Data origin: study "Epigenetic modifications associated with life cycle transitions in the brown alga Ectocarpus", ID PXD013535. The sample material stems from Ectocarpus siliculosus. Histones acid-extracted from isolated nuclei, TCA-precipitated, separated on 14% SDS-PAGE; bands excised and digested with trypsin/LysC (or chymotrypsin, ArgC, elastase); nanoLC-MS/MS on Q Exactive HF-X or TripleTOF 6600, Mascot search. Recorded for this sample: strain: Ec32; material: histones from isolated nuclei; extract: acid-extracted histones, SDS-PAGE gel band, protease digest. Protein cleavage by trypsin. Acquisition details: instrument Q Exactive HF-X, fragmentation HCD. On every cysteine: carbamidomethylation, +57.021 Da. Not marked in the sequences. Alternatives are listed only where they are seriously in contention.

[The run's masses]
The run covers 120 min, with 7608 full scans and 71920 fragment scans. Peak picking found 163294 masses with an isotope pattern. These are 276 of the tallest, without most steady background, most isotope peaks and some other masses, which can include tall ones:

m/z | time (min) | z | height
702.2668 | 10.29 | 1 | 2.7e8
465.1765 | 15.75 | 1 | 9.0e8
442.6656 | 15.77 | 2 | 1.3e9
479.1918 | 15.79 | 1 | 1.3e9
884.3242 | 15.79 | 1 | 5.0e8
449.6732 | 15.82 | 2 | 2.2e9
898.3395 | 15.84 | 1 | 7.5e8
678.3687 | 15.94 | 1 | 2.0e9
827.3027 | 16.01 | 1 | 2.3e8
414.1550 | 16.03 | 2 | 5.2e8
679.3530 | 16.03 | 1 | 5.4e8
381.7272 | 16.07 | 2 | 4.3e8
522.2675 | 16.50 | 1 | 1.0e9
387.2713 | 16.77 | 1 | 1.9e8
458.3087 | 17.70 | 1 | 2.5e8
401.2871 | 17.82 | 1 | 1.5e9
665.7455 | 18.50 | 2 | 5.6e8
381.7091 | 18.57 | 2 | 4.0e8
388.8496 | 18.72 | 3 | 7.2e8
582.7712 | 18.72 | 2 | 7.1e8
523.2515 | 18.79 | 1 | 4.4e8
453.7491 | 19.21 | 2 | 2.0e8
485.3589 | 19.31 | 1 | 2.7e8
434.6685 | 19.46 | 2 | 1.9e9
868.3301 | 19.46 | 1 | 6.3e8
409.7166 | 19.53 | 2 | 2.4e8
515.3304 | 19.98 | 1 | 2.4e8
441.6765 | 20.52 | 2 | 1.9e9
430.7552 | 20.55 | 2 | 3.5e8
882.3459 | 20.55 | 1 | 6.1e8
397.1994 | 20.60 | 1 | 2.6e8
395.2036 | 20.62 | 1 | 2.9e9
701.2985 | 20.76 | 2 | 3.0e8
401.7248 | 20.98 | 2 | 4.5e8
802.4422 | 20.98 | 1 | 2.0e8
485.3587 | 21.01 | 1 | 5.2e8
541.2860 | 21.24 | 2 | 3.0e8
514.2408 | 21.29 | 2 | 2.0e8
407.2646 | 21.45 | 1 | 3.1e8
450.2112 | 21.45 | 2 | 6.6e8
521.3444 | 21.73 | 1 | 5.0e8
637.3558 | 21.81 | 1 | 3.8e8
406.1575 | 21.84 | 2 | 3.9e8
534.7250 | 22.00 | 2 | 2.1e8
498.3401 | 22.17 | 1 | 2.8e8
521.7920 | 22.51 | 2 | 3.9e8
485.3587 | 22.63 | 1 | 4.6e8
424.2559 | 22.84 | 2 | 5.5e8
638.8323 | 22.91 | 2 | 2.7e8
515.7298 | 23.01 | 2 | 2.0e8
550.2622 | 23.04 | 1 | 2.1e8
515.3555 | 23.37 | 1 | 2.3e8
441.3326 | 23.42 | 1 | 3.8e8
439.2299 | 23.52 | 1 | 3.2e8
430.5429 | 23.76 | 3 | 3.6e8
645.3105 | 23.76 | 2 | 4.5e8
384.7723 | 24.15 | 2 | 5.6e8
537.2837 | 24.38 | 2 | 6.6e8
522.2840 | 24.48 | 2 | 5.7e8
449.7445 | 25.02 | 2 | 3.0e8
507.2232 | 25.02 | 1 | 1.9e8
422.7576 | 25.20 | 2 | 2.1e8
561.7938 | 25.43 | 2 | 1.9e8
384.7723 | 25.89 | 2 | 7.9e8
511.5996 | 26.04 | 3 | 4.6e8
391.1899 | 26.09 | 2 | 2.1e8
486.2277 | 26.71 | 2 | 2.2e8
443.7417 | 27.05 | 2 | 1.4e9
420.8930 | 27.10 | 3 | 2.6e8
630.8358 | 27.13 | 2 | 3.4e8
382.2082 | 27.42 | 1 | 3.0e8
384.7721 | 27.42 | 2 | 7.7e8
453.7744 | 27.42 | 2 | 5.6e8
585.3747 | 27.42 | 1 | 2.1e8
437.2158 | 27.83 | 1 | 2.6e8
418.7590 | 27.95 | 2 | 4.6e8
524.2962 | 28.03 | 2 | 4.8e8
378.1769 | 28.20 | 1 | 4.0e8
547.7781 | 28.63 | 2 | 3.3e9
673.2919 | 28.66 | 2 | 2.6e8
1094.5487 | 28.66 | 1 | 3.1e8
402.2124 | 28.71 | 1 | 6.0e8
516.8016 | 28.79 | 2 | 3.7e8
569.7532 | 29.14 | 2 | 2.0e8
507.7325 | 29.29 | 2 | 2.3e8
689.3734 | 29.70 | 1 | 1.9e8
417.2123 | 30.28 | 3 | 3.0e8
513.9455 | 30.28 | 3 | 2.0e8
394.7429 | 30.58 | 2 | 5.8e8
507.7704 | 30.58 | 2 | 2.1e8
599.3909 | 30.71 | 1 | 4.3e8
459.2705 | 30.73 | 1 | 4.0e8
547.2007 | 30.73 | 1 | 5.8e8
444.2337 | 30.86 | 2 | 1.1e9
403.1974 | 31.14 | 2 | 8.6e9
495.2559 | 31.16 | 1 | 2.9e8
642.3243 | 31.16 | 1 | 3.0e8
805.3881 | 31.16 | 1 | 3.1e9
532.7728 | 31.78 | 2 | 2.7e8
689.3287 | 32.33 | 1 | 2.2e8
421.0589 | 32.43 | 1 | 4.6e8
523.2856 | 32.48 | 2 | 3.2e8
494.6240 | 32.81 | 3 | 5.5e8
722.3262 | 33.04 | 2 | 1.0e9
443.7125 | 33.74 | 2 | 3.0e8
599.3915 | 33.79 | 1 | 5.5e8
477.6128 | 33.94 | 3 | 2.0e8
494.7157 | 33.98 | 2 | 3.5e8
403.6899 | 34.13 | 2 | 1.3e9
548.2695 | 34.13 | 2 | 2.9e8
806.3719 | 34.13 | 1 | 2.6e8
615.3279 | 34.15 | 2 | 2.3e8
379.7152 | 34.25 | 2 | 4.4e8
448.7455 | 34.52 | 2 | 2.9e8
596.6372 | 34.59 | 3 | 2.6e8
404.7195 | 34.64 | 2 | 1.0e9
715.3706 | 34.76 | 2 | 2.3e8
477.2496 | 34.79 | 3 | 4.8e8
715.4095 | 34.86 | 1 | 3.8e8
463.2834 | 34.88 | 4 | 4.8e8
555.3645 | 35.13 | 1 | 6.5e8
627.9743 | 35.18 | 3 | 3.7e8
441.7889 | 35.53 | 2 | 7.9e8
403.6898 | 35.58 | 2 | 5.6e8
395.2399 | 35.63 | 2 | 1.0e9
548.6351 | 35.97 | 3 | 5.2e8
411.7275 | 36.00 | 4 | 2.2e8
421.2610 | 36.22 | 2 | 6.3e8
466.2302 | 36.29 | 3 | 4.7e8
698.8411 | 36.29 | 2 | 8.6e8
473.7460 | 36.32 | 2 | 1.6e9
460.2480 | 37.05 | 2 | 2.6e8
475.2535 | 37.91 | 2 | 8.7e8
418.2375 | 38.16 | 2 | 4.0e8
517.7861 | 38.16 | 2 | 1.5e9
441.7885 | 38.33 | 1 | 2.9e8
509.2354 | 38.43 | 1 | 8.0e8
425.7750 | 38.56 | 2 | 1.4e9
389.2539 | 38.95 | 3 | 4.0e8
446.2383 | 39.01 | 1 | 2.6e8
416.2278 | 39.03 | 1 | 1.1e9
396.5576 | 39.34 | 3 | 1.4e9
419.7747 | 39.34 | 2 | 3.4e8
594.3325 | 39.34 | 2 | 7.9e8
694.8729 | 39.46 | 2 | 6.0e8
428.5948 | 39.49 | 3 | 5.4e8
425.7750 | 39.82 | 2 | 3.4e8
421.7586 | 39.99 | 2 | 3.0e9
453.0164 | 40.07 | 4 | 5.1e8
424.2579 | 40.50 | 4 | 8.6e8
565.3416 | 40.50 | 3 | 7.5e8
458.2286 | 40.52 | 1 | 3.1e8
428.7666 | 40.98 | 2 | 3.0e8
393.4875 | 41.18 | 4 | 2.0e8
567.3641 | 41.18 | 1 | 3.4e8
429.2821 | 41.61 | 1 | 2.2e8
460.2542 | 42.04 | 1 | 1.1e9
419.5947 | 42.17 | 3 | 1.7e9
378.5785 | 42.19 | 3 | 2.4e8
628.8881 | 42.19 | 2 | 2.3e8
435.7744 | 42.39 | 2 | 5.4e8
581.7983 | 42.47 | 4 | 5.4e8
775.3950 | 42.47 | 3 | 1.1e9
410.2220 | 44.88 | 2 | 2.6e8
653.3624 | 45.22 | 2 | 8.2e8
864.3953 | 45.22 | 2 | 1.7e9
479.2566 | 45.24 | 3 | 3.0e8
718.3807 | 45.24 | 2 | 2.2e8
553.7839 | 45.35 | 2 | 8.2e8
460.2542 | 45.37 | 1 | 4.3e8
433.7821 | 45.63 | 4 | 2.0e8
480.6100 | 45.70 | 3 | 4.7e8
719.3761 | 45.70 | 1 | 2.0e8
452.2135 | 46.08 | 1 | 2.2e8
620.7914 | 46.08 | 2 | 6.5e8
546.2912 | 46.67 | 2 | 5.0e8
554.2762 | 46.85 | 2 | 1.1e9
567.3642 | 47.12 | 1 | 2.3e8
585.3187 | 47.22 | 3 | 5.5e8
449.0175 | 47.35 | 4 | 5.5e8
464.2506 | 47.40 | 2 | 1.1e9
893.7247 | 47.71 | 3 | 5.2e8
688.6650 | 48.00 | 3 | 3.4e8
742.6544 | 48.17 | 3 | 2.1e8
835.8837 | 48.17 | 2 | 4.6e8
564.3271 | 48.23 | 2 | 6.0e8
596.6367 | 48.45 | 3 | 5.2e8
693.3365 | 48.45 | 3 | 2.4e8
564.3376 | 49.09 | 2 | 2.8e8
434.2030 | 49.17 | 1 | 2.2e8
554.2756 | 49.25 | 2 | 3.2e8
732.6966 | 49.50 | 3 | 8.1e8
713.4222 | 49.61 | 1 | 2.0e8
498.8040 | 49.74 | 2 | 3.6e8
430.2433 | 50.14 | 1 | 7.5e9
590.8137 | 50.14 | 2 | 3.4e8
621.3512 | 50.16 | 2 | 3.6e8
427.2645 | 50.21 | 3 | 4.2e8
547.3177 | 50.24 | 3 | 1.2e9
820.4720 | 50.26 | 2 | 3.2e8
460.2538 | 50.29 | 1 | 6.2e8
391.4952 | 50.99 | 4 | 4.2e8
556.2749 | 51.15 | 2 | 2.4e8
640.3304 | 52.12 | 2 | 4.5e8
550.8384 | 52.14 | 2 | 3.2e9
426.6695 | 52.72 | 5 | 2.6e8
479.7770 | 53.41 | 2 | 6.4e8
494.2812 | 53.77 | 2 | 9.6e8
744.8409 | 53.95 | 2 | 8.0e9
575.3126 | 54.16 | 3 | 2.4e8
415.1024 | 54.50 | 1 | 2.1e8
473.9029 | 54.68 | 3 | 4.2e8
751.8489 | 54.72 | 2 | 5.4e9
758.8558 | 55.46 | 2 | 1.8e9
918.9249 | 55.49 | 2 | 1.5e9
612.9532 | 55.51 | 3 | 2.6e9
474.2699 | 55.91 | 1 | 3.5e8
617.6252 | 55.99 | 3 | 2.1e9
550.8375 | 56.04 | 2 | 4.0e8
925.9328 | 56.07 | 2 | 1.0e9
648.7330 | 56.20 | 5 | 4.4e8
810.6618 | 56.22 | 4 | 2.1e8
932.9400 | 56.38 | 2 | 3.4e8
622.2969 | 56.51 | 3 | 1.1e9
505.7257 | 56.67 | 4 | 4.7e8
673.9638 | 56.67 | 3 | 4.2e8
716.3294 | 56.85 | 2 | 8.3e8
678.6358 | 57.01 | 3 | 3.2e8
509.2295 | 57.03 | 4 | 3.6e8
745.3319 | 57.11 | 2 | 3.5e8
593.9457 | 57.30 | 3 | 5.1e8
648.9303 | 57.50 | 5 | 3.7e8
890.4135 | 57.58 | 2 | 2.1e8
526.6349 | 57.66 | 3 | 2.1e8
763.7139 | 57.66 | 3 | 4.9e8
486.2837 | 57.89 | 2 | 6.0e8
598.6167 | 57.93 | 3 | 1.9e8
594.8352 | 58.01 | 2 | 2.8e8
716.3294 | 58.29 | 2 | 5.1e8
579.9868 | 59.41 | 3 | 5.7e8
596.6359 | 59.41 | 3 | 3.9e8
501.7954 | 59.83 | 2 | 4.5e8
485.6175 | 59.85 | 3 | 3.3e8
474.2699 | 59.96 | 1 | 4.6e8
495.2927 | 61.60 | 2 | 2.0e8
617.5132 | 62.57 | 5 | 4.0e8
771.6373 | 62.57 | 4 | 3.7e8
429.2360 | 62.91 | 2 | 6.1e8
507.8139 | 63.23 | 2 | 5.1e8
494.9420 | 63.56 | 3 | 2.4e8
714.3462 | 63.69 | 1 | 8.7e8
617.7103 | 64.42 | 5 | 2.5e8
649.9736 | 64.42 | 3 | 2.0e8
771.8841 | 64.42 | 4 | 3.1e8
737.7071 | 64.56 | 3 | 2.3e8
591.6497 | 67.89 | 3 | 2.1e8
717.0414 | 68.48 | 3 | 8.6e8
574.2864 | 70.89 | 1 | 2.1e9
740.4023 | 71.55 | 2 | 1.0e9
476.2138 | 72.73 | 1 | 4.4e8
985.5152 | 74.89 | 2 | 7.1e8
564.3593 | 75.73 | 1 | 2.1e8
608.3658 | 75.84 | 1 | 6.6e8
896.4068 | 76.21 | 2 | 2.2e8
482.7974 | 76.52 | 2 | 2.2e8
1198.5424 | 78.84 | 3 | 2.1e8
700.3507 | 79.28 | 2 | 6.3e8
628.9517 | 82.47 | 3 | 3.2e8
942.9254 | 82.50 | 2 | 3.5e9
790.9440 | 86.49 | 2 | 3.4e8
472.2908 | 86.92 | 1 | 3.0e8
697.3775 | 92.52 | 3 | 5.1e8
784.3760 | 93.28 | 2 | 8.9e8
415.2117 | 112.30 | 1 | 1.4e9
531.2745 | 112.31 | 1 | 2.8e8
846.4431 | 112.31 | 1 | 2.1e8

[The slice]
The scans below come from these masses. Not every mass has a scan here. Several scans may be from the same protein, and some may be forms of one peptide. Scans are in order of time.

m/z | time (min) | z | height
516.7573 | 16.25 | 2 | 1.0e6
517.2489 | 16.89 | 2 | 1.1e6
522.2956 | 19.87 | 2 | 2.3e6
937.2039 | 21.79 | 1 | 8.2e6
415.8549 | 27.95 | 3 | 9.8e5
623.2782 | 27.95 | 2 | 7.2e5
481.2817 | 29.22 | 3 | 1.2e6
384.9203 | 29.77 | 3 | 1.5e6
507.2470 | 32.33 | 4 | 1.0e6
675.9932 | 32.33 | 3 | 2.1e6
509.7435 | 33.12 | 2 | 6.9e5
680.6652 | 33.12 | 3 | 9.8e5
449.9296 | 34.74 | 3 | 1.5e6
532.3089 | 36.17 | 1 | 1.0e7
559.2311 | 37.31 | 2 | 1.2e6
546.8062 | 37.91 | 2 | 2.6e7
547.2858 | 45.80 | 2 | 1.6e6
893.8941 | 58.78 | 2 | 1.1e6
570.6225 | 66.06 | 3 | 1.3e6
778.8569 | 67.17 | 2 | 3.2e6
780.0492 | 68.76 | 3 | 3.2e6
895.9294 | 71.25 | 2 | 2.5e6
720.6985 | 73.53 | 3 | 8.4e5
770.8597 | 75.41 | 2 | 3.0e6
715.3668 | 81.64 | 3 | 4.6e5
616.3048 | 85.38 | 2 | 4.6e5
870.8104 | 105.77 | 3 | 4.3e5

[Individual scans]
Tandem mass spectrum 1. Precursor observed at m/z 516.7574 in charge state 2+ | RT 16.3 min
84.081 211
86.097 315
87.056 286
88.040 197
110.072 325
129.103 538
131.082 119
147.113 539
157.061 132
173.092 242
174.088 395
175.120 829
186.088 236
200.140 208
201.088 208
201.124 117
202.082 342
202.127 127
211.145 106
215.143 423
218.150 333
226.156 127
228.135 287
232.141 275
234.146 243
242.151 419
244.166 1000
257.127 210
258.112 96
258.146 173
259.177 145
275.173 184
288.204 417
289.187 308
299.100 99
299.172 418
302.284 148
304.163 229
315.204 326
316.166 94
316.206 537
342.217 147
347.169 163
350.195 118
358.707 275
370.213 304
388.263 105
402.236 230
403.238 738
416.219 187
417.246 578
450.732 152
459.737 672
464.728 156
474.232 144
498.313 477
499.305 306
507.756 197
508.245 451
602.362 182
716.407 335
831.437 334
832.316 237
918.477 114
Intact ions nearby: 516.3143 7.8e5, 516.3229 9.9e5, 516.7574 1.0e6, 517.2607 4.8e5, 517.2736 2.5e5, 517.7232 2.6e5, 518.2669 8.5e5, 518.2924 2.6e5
Assigned peaks:
- y1, 175.12
- y2, 304.16
- y3, 417.25
- y5, 602.36
- y6, 716.41
- y6^2+, 358.71
- y7, 831.44
- y7^2+, 416.22
- y8, 918.48
- y8^2+, 459.74
- b2, 202.08
- y6-17^2+, 350.20
- y8-18^2+, 450.73
- b3-18, 299.10
- a1, 87.06
- a2, 174.09
- p-18^2+, 507.76
- p-17^2+, 508.25
- Imm-K-17, 84.08
- Imm-L/I, 86.10
- Imm-D, 88.04
What it could be: {"NSDNGKLER": 0.99}
From: EF2, translation elongation factor 2 (EF2, D7FZQ6)

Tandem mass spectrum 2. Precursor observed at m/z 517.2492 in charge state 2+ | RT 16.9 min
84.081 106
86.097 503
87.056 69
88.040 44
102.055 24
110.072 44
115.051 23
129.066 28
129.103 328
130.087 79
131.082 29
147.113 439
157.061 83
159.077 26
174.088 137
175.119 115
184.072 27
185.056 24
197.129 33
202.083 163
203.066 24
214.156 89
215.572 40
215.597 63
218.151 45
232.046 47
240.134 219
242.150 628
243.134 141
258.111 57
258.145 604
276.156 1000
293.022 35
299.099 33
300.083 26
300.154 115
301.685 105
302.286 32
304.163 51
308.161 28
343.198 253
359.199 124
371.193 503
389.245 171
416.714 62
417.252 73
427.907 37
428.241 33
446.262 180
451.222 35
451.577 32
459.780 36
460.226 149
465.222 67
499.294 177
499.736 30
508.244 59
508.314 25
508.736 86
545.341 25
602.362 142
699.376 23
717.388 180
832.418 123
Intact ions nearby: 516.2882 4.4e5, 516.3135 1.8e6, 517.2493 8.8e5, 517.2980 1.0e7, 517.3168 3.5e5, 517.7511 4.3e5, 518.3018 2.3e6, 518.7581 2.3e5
Compared with scan 1, this peptide measures about 0.98 Da heavier. Shared peaks include scan 1's b2, y1, y2 and y5. Moved by the same mass, divided by the ion's charge: that scan's y6 to 717.39, y6^2+ to 359.20, y7 to 832.42, y7^2+ to 416.71, y8^2+ to 460.23.
Assigned peaks:
- y1, 175.12
- y2, 304.16
- y4, 545.34
- y5, 602.36
- y5^2+, 301.69
- y6, 717.39
- y6^2+, 359.20
- y7, 832.42
- y7^2+, 416.71
- y8^2+, 460.23
- b2, 202.08
- y6-18, 699.38
- y8-18^2+, 451.22
- b2-18, 184.07
- b2-17, 185.06
- b3-18, 299.10
- b3-17, 300.08
- a1, 87.06
- a2, 174.09
- p-18^2+, 508.24
- p-17^2+, 508.74
- Imm-K-17, 84.08
- Imm-L/I, 86.10
- Imm-D, 88.04
- Imm-E, 102.06
What it could be: {"NSDN[Deamidated]GKLER": 0.99}
From: EF2, translation elongation factor 2 (EF2, D7FZQ6)

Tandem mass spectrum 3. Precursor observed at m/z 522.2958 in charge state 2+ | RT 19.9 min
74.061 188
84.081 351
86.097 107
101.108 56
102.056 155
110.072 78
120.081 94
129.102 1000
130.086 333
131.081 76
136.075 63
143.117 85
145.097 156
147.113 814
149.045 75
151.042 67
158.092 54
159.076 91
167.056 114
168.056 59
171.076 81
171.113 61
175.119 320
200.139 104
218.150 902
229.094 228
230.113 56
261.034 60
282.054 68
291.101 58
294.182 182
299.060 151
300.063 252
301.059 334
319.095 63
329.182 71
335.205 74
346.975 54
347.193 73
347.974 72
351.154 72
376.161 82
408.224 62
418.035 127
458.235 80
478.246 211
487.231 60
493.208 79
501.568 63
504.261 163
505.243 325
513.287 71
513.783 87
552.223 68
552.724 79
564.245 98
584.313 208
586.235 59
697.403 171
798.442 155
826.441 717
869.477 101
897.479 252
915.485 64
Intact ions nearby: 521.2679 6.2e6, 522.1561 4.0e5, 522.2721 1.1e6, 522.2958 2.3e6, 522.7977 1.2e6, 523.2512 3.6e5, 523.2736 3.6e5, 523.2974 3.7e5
Assigned peaks:
- y1, 147.11
- y2, 218.15
- y3, 347.19
- b2, 171.11
- b5, 584.31
- b6, 697.40
- b7, 826.44
- b8, 897.48
- y1-18, 129.10
- y1-17, 130.09
- y2-18, 200.14
- y3-18, 329.18
- a2, 143.12
- a7, 798.44
- p-18^2+, 513.29
- p-17^2+, 513.78
- Imm-K-17, 84.08
- Imm-L/I, 86.10
- Imm-K, 101.11
- Imm-E, 102.06
What it could be: {"VARQELEAK": 0.99}
From: EF2, translation elongation factor 2 (EF2, D7FZQ6)

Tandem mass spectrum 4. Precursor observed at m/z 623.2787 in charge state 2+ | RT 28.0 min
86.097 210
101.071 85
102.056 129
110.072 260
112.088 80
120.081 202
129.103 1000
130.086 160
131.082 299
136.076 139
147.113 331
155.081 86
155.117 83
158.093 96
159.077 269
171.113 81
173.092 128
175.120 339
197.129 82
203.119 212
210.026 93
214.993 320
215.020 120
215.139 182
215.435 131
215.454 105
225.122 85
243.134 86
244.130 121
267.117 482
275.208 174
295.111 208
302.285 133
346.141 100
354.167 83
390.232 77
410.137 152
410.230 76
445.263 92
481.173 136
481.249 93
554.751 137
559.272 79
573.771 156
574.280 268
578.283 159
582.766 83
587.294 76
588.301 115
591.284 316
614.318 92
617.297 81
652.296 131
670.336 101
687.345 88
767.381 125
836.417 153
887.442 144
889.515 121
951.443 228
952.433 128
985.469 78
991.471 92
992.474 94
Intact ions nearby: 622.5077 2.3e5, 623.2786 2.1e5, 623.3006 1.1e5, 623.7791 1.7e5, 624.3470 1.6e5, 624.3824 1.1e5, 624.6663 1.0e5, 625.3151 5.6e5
Assigned peaks:
- y1, 147.11
- y2, 275.21
- y3, 390.23
- y5, 652.30
- y7, 836.42
- y8, 951.44
- b2, 295.11
- b3, 410.14
- b4, 481.17
- y1-18, 129.10
- y1-17, 130.09
- y5-64, 588.30
- y8-64, 887.44
- b3-64, 346.14
- a2, 267.12
- Imm-L/I, 86.10
- Imm-F, 120.08
What it could be: {"M[Oxidation]FDAIM[Oxidation]DDKK": 0.99}
From: EF2, translation elongation factor 2 (EF2, D7FZQ6)

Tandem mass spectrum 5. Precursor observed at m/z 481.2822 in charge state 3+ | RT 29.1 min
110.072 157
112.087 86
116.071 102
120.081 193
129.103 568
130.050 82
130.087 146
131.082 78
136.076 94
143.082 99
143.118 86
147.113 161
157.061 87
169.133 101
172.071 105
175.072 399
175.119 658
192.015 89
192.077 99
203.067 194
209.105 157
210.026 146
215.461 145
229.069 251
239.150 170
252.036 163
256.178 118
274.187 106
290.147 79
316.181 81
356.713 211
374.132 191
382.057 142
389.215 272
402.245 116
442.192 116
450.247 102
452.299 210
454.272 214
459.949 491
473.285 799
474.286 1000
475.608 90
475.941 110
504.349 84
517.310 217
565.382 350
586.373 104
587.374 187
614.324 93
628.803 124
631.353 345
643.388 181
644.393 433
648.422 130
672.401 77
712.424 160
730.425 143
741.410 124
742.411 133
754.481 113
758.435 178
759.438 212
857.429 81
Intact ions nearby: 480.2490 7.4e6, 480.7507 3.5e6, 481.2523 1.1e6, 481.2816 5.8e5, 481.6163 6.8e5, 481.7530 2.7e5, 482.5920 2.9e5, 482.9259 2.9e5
Assigned peaks:
- y1, 175.12
- y2, 290.15
- y3, 389.22
- y4, 517.31
- y5, 631.35
- y5^2+, 316.18
- y6, 730.43
- b2, 256.18
- b4, 452.30
- b5, 565.38
- b6, 712.42
- b6^2+, 356.71
- y5-17, 614.32
- b2-17, 239.15
- b5-18^2+, 274.19
- b6-64, 648.42
- p-64^3+, 459.95
- p-17^3+, 475.61
- Imm-R-17, 112.09
- p-17^3+ iso1, 475.94
What it could be: {"VRPVLM[Oxidation]VNKVDR": 0.99}
From: EF2, translation elongation factor 2 (EF2, D7FZQ6)

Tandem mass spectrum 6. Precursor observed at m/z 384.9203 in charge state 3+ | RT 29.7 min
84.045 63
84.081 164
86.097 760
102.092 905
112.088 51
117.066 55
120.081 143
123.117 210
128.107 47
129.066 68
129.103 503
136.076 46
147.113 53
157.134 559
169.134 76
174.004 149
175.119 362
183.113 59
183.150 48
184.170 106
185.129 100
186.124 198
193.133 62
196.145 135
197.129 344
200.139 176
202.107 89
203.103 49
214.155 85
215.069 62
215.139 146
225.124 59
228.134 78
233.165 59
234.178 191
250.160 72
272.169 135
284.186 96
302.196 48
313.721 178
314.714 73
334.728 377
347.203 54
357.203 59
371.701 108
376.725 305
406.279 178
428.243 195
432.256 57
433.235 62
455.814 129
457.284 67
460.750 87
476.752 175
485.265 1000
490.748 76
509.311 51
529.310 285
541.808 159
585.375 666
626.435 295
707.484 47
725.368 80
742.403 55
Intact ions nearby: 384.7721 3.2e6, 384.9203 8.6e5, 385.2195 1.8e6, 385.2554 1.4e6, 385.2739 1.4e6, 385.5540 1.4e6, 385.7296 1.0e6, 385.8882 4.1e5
Assigned peaks:
- y1, 175.12
- y5, 626.44
- y5^2+, 313.72
- y7^2+, 406.28
- y8^2+, 455.81
- y3-17^2+, 200.14
- b2-18, 225.12
- b5-18, 509.31
- a2, 215.14
- Imm-E-18, 84.05
- Imm-K-17, 84.08
- Imm-L/I, 86.10
- Imm-R-17, 112.09
What it could be: {"ELVGKPLLKR": 0.90}
From: EF2, translation elongation factor 2 (EF2, D7FZQ6)

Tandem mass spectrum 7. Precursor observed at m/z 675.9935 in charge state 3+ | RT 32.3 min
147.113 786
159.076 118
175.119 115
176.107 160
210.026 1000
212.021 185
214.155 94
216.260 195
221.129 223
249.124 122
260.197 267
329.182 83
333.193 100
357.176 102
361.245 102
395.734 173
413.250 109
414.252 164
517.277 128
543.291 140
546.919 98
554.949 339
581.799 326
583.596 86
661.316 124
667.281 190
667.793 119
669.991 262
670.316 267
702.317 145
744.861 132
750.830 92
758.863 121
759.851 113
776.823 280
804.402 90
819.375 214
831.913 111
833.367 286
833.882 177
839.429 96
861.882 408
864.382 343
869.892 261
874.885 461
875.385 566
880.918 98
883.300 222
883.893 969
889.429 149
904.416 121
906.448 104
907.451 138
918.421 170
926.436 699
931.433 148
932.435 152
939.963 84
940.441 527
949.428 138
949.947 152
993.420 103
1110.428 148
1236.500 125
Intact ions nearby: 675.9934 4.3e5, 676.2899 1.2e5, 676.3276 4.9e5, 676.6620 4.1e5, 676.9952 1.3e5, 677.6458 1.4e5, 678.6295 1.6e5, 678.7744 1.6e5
Assigned peaks:
- y1, 147.11
- y2, 260.20
- y3, 361.25
- y6^2+, 395.73
- y8^2+, 517.28
- y9^2+, 581.80
- y13^2+, 831.91
- y13^3+, 554.95
- y14^2+, 889.43
- b2, 249.12
- b7, 864.38
- b8, 993.42
- b12^2+, 776.82
- b13^2+, 833.37
- b14^2+, 883.89
- b15^2+, 940.44
- y14-17^2+, 880.92
- b14-18^2+, 874.89
- b14-17^2+, 875.39
- b15-18^2+, 931.43
- a2, 221.13
- p-18^3+, 669.99
- p-17^3+, 670.32
What it could be: {"FTDTRQDEQDRCITIK": 0.99}
From: EF2, translation elongation factor 2 (EF2, D7FZQ6)

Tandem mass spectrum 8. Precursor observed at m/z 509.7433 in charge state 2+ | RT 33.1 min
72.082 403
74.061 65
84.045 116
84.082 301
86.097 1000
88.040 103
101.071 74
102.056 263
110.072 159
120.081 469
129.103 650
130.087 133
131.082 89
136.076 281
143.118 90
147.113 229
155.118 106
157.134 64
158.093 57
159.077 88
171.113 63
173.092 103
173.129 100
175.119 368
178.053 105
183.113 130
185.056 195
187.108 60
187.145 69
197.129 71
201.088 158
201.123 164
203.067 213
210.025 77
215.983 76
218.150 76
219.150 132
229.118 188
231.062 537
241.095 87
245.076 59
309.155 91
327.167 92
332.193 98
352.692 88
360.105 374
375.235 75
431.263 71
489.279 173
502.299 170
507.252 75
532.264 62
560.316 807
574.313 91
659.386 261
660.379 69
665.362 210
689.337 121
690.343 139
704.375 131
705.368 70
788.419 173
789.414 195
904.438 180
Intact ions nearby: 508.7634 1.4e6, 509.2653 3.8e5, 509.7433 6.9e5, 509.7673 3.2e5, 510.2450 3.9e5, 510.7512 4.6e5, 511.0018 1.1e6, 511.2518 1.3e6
Assigned peaks:
- y1, 175.12
- y3, 375.24
- y4, 489.28
- y5, 560.32
- y6, 659.39
- b2, 231.06
- b3, 360.11
- y1-17, 158.09
- a1, 88.04
- a2, 203.07
- Imm-V, 72.08
- Imm-E-18, 84.05
- Imm-L/I, 86.10
- Imm-E, 102.06
What it could be: {"DDEVANSIR": 0.99}
From: EF2, translation elongation factor 2 (EF2, D7FZQ6)

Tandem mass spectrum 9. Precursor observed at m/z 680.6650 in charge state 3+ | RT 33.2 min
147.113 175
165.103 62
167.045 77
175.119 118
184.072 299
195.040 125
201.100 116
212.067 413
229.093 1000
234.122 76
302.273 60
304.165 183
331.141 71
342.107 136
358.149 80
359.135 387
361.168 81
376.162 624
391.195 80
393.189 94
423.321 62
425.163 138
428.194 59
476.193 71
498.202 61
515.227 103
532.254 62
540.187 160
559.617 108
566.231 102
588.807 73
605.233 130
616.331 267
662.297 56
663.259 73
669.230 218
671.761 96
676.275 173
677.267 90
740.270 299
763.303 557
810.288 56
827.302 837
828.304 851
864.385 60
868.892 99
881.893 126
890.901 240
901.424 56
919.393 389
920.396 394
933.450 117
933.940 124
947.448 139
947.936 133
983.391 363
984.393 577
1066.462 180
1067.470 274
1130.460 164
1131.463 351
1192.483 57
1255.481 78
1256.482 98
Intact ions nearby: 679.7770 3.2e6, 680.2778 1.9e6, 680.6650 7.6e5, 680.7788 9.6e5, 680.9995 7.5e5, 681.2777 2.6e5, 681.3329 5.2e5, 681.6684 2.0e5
Compared with scan 7, this peptide measures about 14.01 Da heavier. Shared peaks include that scan's b7 and y1. Moved by the same mass, divided by the ion's charge: that scan's b14^2+ to 890.90, b15^2+ to 947.45, y9^2+ to 588.81, y13^3+ to 559.62.
Assigned peaks:
- y1, 147.11
- y9^2+, 588.81
- y13^3+, 559.62
- b7, 864.39
- b14^2+, 890.90
- b15^2+, 947.45
- b14-18^2+, 881.89
What it could be: {"FTDTRQDEQDR[Methyl]CITIK": 0.60}
From: EF2, translation elongation factor 2 (EF2, D7FZQ6), if the peptide is right

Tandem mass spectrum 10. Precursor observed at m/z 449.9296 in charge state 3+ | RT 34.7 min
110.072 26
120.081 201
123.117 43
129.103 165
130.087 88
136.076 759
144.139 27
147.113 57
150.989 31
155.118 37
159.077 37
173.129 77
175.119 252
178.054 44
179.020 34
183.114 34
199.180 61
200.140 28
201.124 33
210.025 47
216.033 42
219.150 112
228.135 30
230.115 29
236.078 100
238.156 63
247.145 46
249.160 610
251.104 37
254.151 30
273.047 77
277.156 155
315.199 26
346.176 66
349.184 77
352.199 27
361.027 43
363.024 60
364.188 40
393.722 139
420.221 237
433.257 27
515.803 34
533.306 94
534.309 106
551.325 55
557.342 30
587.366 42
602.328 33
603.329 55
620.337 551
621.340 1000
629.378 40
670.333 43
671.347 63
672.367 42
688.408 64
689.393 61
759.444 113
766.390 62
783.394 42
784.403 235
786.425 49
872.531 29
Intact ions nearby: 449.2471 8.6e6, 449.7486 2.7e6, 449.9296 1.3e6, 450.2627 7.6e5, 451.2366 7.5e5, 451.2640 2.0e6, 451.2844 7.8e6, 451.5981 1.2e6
Assigned peaks:
- y1, 175.12
- y5, 587.37
- y6, 688.41
- y7, 759.44
- y8, 872.53
- y10^2+, 515.80
- y11^2+, 551.33
- b2, 247.15
- a2, 219.15
- Imm-F, 120.08
What it could be: {"VFAGTIATGQKVR": 0.90}
From: EF2, translation elongation factor 2 (EF2, D7FZQ6)
Likely interfering peptide: LYSIASSR, 2+, precursor 448.75. Ions: b2 277.16, y3 349.18, b3 364.19, y4 420.22, y5 533.31, y6 620.34

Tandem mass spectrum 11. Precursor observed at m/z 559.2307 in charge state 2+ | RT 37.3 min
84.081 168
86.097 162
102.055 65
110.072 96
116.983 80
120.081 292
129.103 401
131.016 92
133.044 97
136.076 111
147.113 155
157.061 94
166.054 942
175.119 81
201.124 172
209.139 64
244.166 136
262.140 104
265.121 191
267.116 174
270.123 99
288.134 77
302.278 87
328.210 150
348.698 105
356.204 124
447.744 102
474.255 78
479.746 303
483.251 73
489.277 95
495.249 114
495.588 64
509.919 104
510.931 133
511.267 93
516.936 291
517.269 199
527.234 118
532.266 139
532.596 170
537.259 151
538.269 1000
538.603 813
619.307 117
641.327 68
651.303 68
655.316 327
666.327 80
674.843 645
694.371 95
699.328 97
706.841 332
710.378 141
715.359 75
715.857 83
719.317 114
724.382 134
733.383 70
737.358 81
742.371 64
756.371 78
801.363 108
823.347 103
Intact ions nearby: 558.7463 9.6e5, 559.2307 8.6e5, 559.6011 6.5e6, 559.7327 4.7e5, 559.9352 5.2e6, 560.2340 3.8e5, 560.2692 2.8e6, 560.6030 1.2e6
Compared with scan 4, the neutral mass is about 128.10 Da lighter. The peaks in common include that scan's y1. Shifted by that mass: scan 4's y3 to 262.14 (y2 here), y8 to 823.35 (y7 here).
Assigned peaks:
- y1, 147.11
- y2, 262.14
- y7, 823.35
- y1-18, 129.10
- a2, 267.12
- p-64^2+, 527.23
- Imm-K-17, 84.08
- Imm-L/I, 86.10
- Imm-F, 120.08
What it could be: {"M[Oxidation]FDAIM[Oxidation]DDK": 0.90}
From: EF2, translation elongation factor 2 (EF2, D7FZQ6)

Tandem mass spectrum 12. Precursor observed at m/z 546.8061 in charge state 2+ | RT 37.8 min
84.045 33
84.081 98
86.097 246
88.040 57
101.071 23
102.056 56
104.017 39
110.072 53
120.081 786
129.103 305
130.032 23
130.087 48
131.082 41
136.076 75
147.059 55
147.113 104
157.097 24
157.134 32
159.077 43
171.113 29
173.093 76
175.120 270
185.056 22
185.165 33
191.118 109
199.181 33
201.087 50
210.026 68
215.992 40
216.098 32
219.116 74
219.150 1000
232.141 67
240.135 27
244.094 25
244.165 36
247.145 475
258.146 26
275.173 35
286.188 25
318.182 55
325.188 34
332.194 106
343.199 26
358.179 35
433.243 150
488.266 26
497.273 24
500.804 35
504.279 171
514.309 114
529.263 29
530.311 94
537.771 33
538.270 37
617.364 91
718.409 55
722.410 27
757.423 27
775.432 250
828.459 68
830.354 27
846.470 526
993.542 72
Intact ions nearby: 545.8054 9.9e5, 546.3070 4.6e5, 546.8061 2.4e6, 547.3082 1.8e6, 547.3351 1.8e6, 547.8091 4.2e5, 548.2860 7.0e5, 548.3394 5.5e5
Against scan 10, the neutral mass is about 255.17 Da lighter. Shared peaks include that scan's b2. Moved by the same mass: scan 10's y5 to 332.19 (y3 here), y6 to 433.24 (y4 here), y7 to 504.28 (y5 here), y8 to 617.36 (y6 here).
Assigned peaks:
- y1, 147.11
- y2, 275.17
- y3, 332.19
- y4, 433.24
- y5, 504.28
- y6, 617.36
- y7, 718.41
- y8, 775.43
- y9, 846.47
- y10, 993.54
- y10^2+, 497.27
- b2, 247.15
- b3, 318.18
- y1-18, 129.10
- y1-17, 130.09
- y2-17, 258.15
- y8-18, 757.42
- y9-18, 828.46
- y10-18^2+, 488.27
- a2, 219.15
- GT-28 internal, 131.08
- GT internal, 159.08
- AT internal, 173.09
- FA-28 internal, 191.12
- FA internal, 219.12
- AGTI internal, 343.20
- Imm-Q-17, 84.05
- Imm-K-17, 84.08
- Imm-L/I, 86.10
- Imm-Q, 101.07
- Imm-F, 120.08
What it could be: {"VFAGTIATGQK": 0.99}
From: EF2, translation elongation factor 2 (EF2, D7FZQ6)

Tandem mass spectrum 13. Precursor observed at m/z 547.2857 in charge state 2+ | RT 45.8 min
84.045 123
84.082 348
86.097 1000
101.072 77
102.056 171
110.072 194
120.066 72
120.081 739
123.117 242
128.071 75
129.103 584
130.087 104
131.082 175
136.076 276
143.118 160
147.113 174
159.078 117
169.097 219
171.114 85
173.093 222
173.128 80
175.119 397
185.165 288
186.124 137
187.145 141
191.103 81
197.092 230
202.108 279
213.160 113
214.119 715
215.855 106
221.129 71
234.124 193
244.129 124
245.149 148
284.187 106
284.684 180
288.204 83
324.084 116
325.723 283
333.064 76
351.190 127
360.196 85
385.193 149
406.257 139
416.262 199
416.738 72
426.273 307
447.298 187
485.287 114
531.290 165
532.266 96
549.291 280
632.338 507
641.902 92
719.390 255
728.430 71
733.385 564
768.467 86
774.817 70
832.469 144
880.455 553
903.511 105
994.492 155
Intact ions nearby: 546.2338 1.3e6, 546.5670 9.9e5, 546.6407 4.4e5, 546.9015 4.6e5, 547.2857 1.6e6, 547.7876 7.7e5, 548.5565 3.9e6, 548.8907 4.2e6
Assigned peaks:
- y1, 175.12
- y2, 288.20
- y3, 416.26
- y4, 531.29
- y5, 632.34
- y6, 733.39
- y7, 880.46
- y8, 994.49
- b2, 214.12
- b2-17, 197.09
- a2, 186.12
- Imm-Q-17, 84.05
- Imm-L/I, 86.10
- Imm-Q, 101.07
- Imm-F, 120.08
What it could be: {"VNFTTDQLR": 0.99}
From: EF2, translation elongation factor 2 (EF2, D7FZQ6)

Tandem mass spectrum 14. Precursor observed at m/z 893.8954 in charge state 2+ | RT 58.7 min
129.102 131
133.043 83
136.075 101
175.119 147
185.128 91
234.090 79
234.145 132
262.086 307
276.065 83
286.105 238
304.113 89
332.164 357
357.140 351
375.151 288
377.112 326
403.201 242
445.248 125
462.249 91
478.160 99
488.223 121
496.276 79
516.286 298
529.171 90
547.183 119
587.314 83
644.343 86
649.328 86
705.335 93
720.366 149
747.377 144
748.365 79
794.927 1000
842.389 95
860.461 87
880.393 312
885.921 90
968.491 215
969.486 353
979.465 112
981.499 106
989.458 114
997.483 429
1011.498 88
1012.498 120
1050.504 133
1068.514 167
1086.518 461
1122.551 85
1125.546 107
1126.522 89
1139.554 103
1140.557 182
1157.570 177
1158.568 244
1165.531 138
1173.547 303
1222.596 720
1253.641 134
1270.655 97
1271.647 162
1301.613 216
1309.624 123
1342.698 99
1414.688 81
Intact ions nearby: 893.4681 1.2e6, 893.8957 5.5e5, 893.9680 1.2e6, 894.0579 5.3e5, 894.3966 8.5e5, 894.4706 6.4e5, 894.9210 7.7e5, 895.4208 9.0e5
Assigned peaks:
- y2, 234.15
- y4, 496.28
- y8, 997.48
- y9, 1068.51
- y10, 1125.55
- y11, 1222.60
- y12, 1309.62
- b2, 262.09
- b3, 377.11
- b4, 478.16
- y1-18, 129.10
- y8-18, 979.47
- y9-18, 1050.50
- b5-18, 547.18
- a2, 234.09
- DTS-18 internal, 286.11
- DTS internal, 304.11
- Imm-C(cam), 133.04
- Imm-Y, 136.08
What it could be: {"TCDTSPGAPLCMYVSK": 0.99}
From: EF2, translation elongation factor 2 (EF2, D7FZQ6)

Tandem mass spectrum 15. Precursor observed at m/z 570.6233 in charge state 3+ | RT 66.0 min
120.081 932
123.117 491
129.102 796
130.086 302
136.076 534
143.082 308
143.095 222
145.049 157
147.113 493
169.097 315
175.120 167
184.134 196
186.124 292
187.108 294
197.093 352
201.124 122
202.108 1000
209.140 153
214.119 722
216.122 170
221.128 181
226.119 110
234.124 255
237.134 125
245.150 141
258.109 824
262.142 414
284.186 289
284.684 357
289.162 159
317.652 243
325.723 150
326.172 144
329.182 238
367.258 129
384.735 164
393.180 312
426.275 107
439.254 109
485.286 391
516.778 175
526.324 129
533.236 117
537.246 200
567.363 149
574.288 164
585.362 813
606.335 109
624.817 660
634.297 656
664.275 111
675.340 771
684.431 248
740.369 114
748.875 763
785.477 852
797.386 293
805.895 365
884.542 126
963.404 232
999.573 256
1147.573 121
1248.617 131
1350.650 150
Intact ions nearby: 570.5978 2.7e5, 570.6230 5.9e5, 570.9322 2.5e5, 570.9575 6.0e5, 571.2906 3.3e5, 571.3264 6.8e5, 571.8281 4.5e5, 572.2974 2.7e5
Compared with scan 13, the neutral mass is about 616.29 Da heavier. Shared peaks include that scan's b2. Shifted by that mass: that scan's y4 to 1147.57 (y9 here), y5 to 1248.62 (y10 here).
Assigned peaks:
- y1, 147.11
- y2, 262.14
- y3, 393.18
- y3^2+, 197.09
- y8^2+, 516.78
- y9, 1147.57
- y9^2+, 574.29
- y10, 1248.62
- y10^2+, 624.82
- y11^2+, 675.34
- y12^2+, 748.88
- y13^2+, 805.90
- b2, 214.12
- y1-18, 129.10
- y1-17, 130.09
- y12-17^2+, 740.37
- y13-17^2+, 797.39
- a2, 186.12
- Imm-F, 120.08
What it could be: {"VNFTTDQLREIMDK": 0.99}
From: EF2, translation elongation factor 2 (EF2, D7FZQ6)

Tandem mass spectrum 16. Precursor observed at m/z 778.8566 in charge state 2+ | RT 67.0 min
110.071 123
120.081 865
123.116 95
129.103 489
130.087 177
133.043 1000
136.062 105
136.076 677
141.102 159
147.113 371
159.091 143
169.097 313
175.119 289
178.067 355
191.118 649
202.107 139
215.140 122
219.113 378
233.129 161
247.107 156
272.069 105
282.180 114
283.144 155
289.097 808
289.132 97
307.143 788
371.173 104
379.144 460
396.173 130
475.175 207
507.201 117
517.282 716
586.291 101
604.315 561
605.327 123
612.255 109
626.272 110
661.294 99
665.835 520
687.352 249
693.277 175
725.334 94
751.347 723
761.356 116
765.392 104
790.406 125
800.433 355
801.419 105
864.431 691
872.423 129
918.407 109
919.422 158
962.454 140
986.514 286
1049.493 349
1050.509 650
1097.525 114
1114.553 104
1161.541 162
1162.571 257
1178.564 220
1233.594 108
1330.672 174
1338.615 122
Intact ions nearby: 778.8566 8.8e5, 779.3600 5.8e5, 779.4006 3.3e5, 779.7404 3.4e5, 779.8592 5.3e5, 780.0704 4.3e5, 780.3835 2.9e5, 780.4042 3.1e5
Assigned peaks:
- y1, 147.11
- y2, 307.14
- y4, 517.28
- y5, 604.32
- y6, 751.35
- y7, 864.43
- y8, 1050.51
- y9, 1178.56
- y10, 1338.62
- b2, 219.11
- b3, 379.14
- b4, 507.20
- b5, 693.28
- y1-18, 129.10
- y1-17, 130.09
- y2-18, 289.13
- y6-64, 687.35
- y7-64, 800.43
- y8-64, 986.51
- y9-17, 1161.54
- y10-17^2+, 661.29
- a2, 191.12
- CQ internal, 289.10
- PIC internal, 371.17
- CQW internal, 475.18
- Imm-F, 120.08
- Imm-C(cam), 133.04
- Imm-W, 159.09
What it could be: {"AFCQWIM[Oxidation]SPICK": 0.99}
From: EF2, translation elongation factor 2 (EF2, D7FZQ6)

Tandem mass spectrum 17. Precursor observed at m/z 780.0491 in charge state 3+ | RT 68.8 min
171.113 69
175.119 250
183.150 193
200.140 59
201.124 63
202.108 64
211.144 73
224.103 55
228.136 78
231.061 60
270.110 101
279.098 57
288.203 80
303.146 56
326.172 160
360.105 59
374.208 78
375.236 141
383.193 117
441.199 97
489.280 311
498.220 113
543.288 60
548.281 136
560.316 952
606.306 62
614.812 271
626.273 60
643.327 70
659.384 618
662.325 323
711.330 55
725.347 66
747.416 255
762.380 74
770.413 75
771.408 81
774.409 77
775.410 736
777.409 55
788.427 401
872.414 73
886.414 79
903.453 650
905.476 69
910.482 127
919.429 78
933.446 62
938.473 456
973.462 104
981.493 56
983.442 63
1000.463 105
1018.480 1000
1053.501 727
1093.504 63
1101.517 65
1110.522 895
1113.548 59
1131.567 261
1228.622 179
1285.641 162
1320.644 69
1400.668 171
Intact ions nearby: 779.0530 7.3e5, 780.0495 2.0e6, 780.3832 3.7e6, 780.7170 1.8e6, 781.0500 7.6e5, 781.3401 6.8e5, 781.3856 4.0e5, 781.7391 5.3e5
Compared with scan 8, this peptide measures about 1319.65 Da heavier. Recurring here: scan 8's y1, y3, y4, y5 and y6.
Assigned peaks:
- y1, 175.12
- y2, 288.20
- y3, 375.24
- y4, 489.28
- y5, 560.32
- y6, 659.38
- y7, 788.43
- y8, 903.45
- y9, 1018.48
- y10, 1131.57
- y11, 1228.62
- y11^2+, 614.81
- y12, 1285.64
- y12^2+, 643.33
- y13, 1400.67
- b4, 548.28
- b5, 662.33
- b6, 775.41
- b7, 938.47
- b8, 1053.50
- b9, 1110.52
- y5-17, 543.29
- y7-18, 770.41
- y9-18, 1000.46
- y10-18, 1113.55
- b2-17, 303.15
- b9-17, 1093.50
- a6, 747.42
- a7, 910.48
- VA internal, 171.11
- PL-28 internal, 183.15
- NL-28 internal, 200.14
- SI internal, 201.12
- PL internal, 211.14
- NL internal, 228.14
- DD internal, 231.06
- DGP internal, 270.11
- YD internal, 279.10
- PLD internal, 326.17
- DDE internal, 360.11
- DGPL internal, 383.19
- PLDD internal, 441.20
What it could be: {"YRVENLYDGPLDDEVANSIR": 0.99}
From: EF2, translation elongation factor 2 (EF2, D7FZQ6)

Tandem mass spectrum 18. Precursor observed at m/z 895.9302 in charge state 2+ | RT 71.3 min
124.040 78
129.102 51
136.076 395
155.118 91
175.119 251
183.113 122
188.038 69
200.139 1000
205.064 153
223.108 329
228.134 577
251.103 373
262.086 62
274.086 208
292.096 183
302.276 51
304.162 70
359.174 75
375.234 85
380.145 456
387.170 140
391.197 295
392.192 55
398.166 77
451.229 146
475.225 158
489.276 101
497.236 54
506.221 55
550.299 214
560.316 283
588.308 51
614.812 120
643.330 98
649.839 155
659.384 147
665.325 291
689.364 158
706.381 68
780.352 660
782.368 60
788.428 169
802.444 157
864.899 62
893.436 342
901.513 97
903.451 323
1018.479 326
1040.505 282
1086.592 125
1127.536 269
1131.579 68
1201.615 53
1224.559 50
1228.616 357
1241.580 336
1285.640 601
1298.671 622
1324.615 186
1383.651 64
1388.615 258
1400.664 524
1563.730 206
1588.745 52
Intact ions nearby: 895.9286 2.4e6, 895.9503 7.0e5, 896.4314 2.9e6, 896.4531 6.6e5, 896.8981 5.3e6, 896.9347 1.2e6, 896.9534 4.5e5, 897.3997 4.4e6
Compared with scan 17, this peptide measures about 547.28 Da lighter. The peaks in common include scan 17's y6, y7, y8, y9, y11, y11^2+, y12 and y13. Shifted by that mass: that scan's b6 to 228.13 (b2 here), b7 to 391.20 (b3 here), b8 to 506.22 (b4 here).
Assigned peaks:
- y1, 175.12
- y3, 375.23
- y4, 489.28
- y5, 560.32
- y6, 659.38
- y7, 788.43
- y8, 903.45
- y9, 1018.48
- y11, 1228.62
- y11^2+, 614.81
- y12, 1285.64
- y13, 1400.66
- y14, 1563.73
- y14^2+, 782.37
- b2, 228.13
- b3, 391.20
- b4, 506.22
- y13-17, 1383.65
- a2, 200.14
- Imm-Y, 136.08
What it could be: {"NLYDGPLDDEVANSIR": 0.99}
From: EF2, translation elongation factor 2 (EF2, D7FZQ6)

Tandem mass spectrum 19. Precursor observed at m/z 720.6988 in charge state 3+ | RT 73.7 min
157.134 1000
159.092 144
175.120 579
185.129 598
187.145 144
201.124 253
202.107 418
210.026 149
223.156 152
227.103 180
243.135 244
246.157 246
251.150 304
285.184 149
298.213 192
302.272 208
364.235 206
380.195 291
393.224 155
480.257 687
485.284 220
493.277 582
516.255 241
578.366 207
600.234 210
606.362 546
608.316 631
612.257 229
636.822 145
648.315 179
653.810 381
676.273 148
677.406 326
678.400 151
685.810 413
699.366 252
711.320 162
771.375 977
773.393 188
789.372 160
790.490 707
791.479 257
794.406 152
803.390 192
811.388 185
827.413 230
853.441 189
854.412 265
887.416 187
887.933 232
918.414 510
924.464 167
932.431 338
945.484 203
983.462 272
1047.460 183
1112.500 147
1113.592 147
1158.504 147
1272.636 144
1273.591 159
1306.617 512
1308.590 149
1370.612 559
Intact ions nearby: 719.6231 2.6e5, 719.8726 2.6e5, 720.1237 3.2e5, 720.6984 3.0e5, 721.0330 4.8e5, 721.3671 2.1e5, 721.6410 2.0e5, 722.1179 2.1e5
Assigned peaks:
- y1, 175.12
- y2, 246.16
- y3, 393.22
- y4, 480.26
- y5, 608.32
- y6, 771.38
- y7, 918.41
- y8, 1047.46
- y11, 1370.61
- y11^2+, 685.81
- b2, 185.13
- b3, 298.21
- b6, 677.41
- b7, 790.49
- y7-64, 854.41
- y8-64, 983.46
- y9-64, 1112.50
- y9-18, 1158.50
- y11-64, 1306.62
- y11-64^2+, 653.81
- a2, 157.13
- p-64^3+, 699.37
- LH-28 internal, 223.16
- PE internal, 227.10
- LE internal, 243.14
- LH internal, 251.15
- LHL internal, 364.24
- ELH internal, 380.20
- LELH internal, 493.28
- PPEEM[Oxidation] internal, 600.23
What it could be: {"ALLELHLPPEEM[Oxidation]YQSFAR": 0.99}
From: EF2, translation elongation factor 2 (EF2, D7FZQ6)

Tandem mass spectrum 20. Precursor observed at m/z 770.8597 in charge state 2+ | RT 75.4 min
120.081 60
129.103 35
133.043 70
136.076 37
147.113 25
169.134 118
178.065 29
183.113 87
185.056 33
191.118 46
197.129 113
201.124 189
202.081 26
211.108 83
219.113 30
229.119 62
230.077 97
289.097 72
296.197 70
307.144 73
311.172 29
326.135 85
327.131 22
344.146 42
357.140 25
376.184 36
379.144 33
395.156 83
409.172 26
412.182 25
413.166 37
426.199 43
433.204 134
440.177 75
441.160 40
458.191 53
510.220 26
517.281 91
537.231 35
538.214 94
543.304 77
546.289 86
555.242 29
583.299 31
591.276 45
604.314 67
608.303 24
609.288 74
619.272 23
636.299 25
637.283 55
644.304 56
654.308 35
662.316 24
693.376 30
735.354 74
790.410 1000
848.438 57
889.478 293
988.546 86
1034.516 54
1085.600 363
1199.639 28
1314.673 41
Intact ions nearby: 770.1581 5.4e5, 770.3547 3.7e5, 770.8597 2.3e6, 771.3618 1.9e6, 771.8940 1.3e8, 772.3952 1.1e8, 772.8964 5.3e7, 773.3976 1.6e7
Relative to scan 16, this peptide measures about 15.99 Da lighter. Shared peaks include scan 16's b2, b3, y1, y2, y4 and y5. Shifted by that mass: scan 16's y6 to 735.35, y7 to 848.44, y8 to 1034.52.
Assigned peaks:
- y1, 147.11
- y2, 307.14
- y4, 517.28
- y5, 604.31
- y6, 735.35
- y7, 848.44
- y8, 1034.52
- b2, 219.11
- b3, 379.14
- y1-18, 129.10
- a2, 191.12
- Imm-F, 120.08
- Imm-C(cam), 133.04
What it could be: {"AFCQWIMSPICK": 0.90}
From: EF2, translation elongation factor 2 (EF2, D7FZQ6)

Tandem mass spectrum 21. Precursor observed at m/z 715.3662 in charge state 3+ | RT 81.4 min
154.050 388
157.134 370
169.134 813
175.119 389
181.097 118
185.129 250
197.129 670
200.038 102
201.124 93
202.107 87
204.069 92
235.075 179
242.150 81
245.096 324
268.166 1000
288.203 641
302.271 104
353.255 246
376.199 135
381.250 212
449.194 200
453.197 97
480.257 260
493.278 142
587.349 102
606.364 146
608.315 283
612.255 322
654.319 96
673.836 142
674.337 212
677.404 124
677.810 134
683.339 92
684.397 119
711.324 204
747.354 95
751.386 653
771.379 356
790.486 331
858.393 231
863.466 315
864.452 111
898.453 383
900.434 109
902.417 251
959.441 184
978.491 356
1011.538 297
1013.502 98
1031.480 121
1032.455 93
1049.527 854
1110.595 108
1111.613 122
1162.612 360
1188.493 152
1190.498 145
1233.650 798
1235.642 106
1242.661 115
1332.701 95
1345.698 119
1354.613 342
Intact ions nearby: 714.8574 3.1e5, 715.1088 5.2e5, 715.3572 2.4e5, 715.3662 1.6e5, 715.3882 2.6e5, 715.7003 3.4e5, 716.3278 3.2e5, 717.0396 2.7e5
Relative to scan 19, this peptide measures about 16.00 Da lighter. Shared peaks include scan 19's b2, b6, b7, y1, y4, y5 and y6. Shifted by that mass, divided by the ion's charge: that scan's y7 to 902.42, y11 to 1354.61, y11^2+ to 677.81.
Assigned peaks:
- y1, 175.12
- y4, 480.26
- y5, 608.32
- y6, 771.38
- y7, 902.42
- y11, 1354.61
- y11^2+, 677.81
- b2, 185.13
- b6, 677.40
- b7, 790.49
- y3-17, 376.20
- a2, 157.13
- PPEE internal, 453.20
- LELH internal, 493.28
What it could be: {"ALLELHLPPEEMYQSFAR": 0.99}
From: EF2, translation elongation factor 2 (EF2, D7FZQ6)

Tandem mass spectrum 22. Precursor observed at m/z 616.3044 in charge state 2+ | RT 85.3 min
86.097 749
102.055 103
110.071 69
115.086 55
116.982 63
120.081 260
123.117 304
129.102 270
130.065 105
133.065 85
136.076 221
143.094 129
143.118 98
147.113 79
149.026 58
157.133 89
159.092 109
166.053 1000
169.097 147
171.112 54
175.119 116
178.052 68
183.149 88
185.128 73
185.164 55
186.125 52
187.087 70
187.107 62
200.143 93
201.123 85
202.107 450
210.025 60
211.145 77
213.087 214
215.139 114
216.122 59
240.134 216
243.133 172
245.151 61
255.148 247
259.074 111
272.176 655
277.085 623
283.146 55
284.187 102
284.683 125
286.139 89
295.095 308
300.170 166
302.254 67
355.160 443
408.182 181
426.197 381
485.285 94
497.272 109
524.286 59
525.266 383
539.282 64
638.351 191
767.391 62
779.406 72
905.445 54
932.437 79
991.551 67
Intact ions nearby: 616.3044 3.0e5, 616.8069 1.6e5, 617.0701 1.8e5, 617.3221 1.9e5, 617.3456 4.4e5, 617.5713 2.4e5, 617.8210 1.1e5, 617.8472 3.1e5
Assigned peaks:
- y1, 166.05
- y2, 295.10
- y3, 408.18
- y9, 932.44
- b2, 300.17
- y2-18, 277.09
- a2, 272.18
- PAA internal, 240.13
- DAV internal, 286.14
- PAAD internal, 355.16
- PAADA internal, 426.20
- PAADAV internal, 525.27
- Imm-L/I, 86.10
- Imm-E, 102.06
- Imm-W, 159.09
What it could be: {"WLPAADAVLEM[Oxidation]": 0.50}
From: EF2, translation elongation factor 2 (EF2, D7FZQ6), if the peptide is right

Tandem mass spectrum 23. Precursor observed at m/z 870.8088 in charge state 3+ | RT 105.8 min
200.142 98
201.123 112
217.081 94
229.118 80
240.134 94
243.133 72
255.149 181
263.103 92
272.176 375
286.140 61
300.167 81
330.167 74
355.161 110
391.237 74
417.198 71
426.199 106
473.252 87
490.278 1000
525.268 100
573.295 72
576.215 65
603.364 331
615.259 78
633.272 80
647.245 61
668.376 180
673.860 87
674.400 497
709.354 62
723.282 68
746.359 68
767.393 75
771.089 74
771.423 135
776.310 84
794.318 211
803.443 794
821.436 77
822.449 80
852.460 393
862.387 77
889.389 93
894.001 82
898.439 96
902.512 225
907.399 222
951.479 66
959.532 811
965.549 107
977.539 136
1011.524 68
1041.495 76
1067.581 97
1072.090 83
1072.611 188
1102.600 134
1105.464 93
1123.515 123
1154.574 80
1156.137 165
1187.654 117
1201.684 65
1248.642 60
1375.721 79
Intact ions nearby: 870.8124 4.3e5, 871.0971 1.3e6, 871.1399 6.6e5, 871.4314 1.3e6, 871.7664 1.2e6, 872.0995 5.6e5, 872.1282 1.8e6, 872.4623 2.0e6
Assigned peaks:
- y6, 668.38
- y8, 852.46
- y9, 965.55
- y10, 1102.60
- y11, 1201.68
- y16^2+, 894.00
- y20^2+, 1072.09
- y22^2+, 1156.14
- y22^3+, 771.09
- b2, 300.17
- a2, 272.18
- y22^3+ iso1, 771.42
What it could be: {"WLPAADAVLEMIVVHLPSPPQAQK": 0.90}
From: EF2, translation elongation factor 2 (EF2, D7FZQ6)
Likely interfering peptide: FDTTEEAISELSTDLGVEALPAFR, 3+, precursor 871.10. Ions: b2 263.10, y4 490.28, y5 603.36, y6 674.40, b6 723.28, y7 803.44, y8 902.51, y9 959.53, y11 1187.65, y13 1375.72

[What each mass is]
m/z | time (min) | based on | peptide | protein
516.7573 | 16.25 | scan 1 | NSDNGKLER | EF2
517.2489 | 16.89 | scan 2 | NSDN[Deamidated]GKLER | EF2
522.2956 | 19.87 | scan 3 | VARQELEAK | EF2
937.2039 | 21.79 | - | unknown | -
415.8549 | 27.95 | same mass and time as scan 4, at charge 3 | M[Oxidation]FDAIM[Oxidation]DDKK | EF2
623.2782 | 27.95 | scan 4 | M[Oxidation]FDAIM[Oxidation]DDKK | EF2
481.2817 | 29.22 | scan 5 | VRPVLM[Oxidation]VNKVDR | EF2
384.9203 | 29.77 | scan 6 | ELVGKPLLKR | EF2
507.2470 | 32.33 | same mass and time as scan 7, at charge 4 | FTDTRQDEQDRCITIK | EF2
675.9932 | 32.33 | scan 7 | FTDTRQDEQDRCITIK | EF2
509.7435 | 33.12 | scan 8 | DDEVANSIR | EF2
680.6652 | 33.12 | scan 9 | FTDTRQDEQDR[Methyl]CITIK (uncertain) | EF2, if the peptide is right
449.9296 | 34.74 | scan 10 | VFAGTIATGQKVR | EF2
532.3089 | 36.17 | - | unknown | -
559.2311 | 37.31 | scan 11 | M[Oxidation]FDAIM[Oxidation]DDK | EF2
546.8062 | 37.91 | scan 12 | VFAGTIATGQK | EF2
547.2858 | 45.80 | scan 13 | VNFTTDQLR | EF2
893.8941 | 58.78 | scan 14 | TCDTSPGAPLCMYVSK | EF2
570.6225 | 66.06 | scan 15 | VNFTTDQLREIMDK | EF2
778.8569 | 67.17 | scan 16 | AFCQWIM[Oxidation]SPICK | EF2
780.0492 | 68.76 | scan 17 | YRVENLYDGPLDDEVANSIR | EF2
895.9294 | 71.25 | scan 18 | NLYDGPLDDEVANSIR | EF2
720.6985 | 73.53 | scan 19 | ALLELHLPPEEM[Oxidation]YQSFAR | EF2
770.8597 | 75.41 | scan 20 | AFCQWIMSPICK | EF2
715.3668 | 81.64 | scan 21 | ALLELHLPPEEMYQSFAR | EF2
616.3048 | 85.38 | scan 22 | WLPAADAVLEM[Oxidation] (uncertain) | EF2, if the peptide is right
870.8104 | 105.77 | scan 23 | WLPAADAVLEMIVVHLPSPPQAQK | EF2

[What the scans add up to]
- Scans 1, 2, 3, 4, 5, 6, 7, 8, 10, 11, 12, 13, 14, 15, 16, 17, 18, 19, 20, 21 and 23: 18 peptides of EF2, translation elongation factor 2 (EF2, D7FZQ6). These scans cover residues 2-15, 56-71, 89-97, 191-220, 300-330, 350-359, 364-423 and 439-451 of its 881 residues. Scans 9 and 22 may belong here too.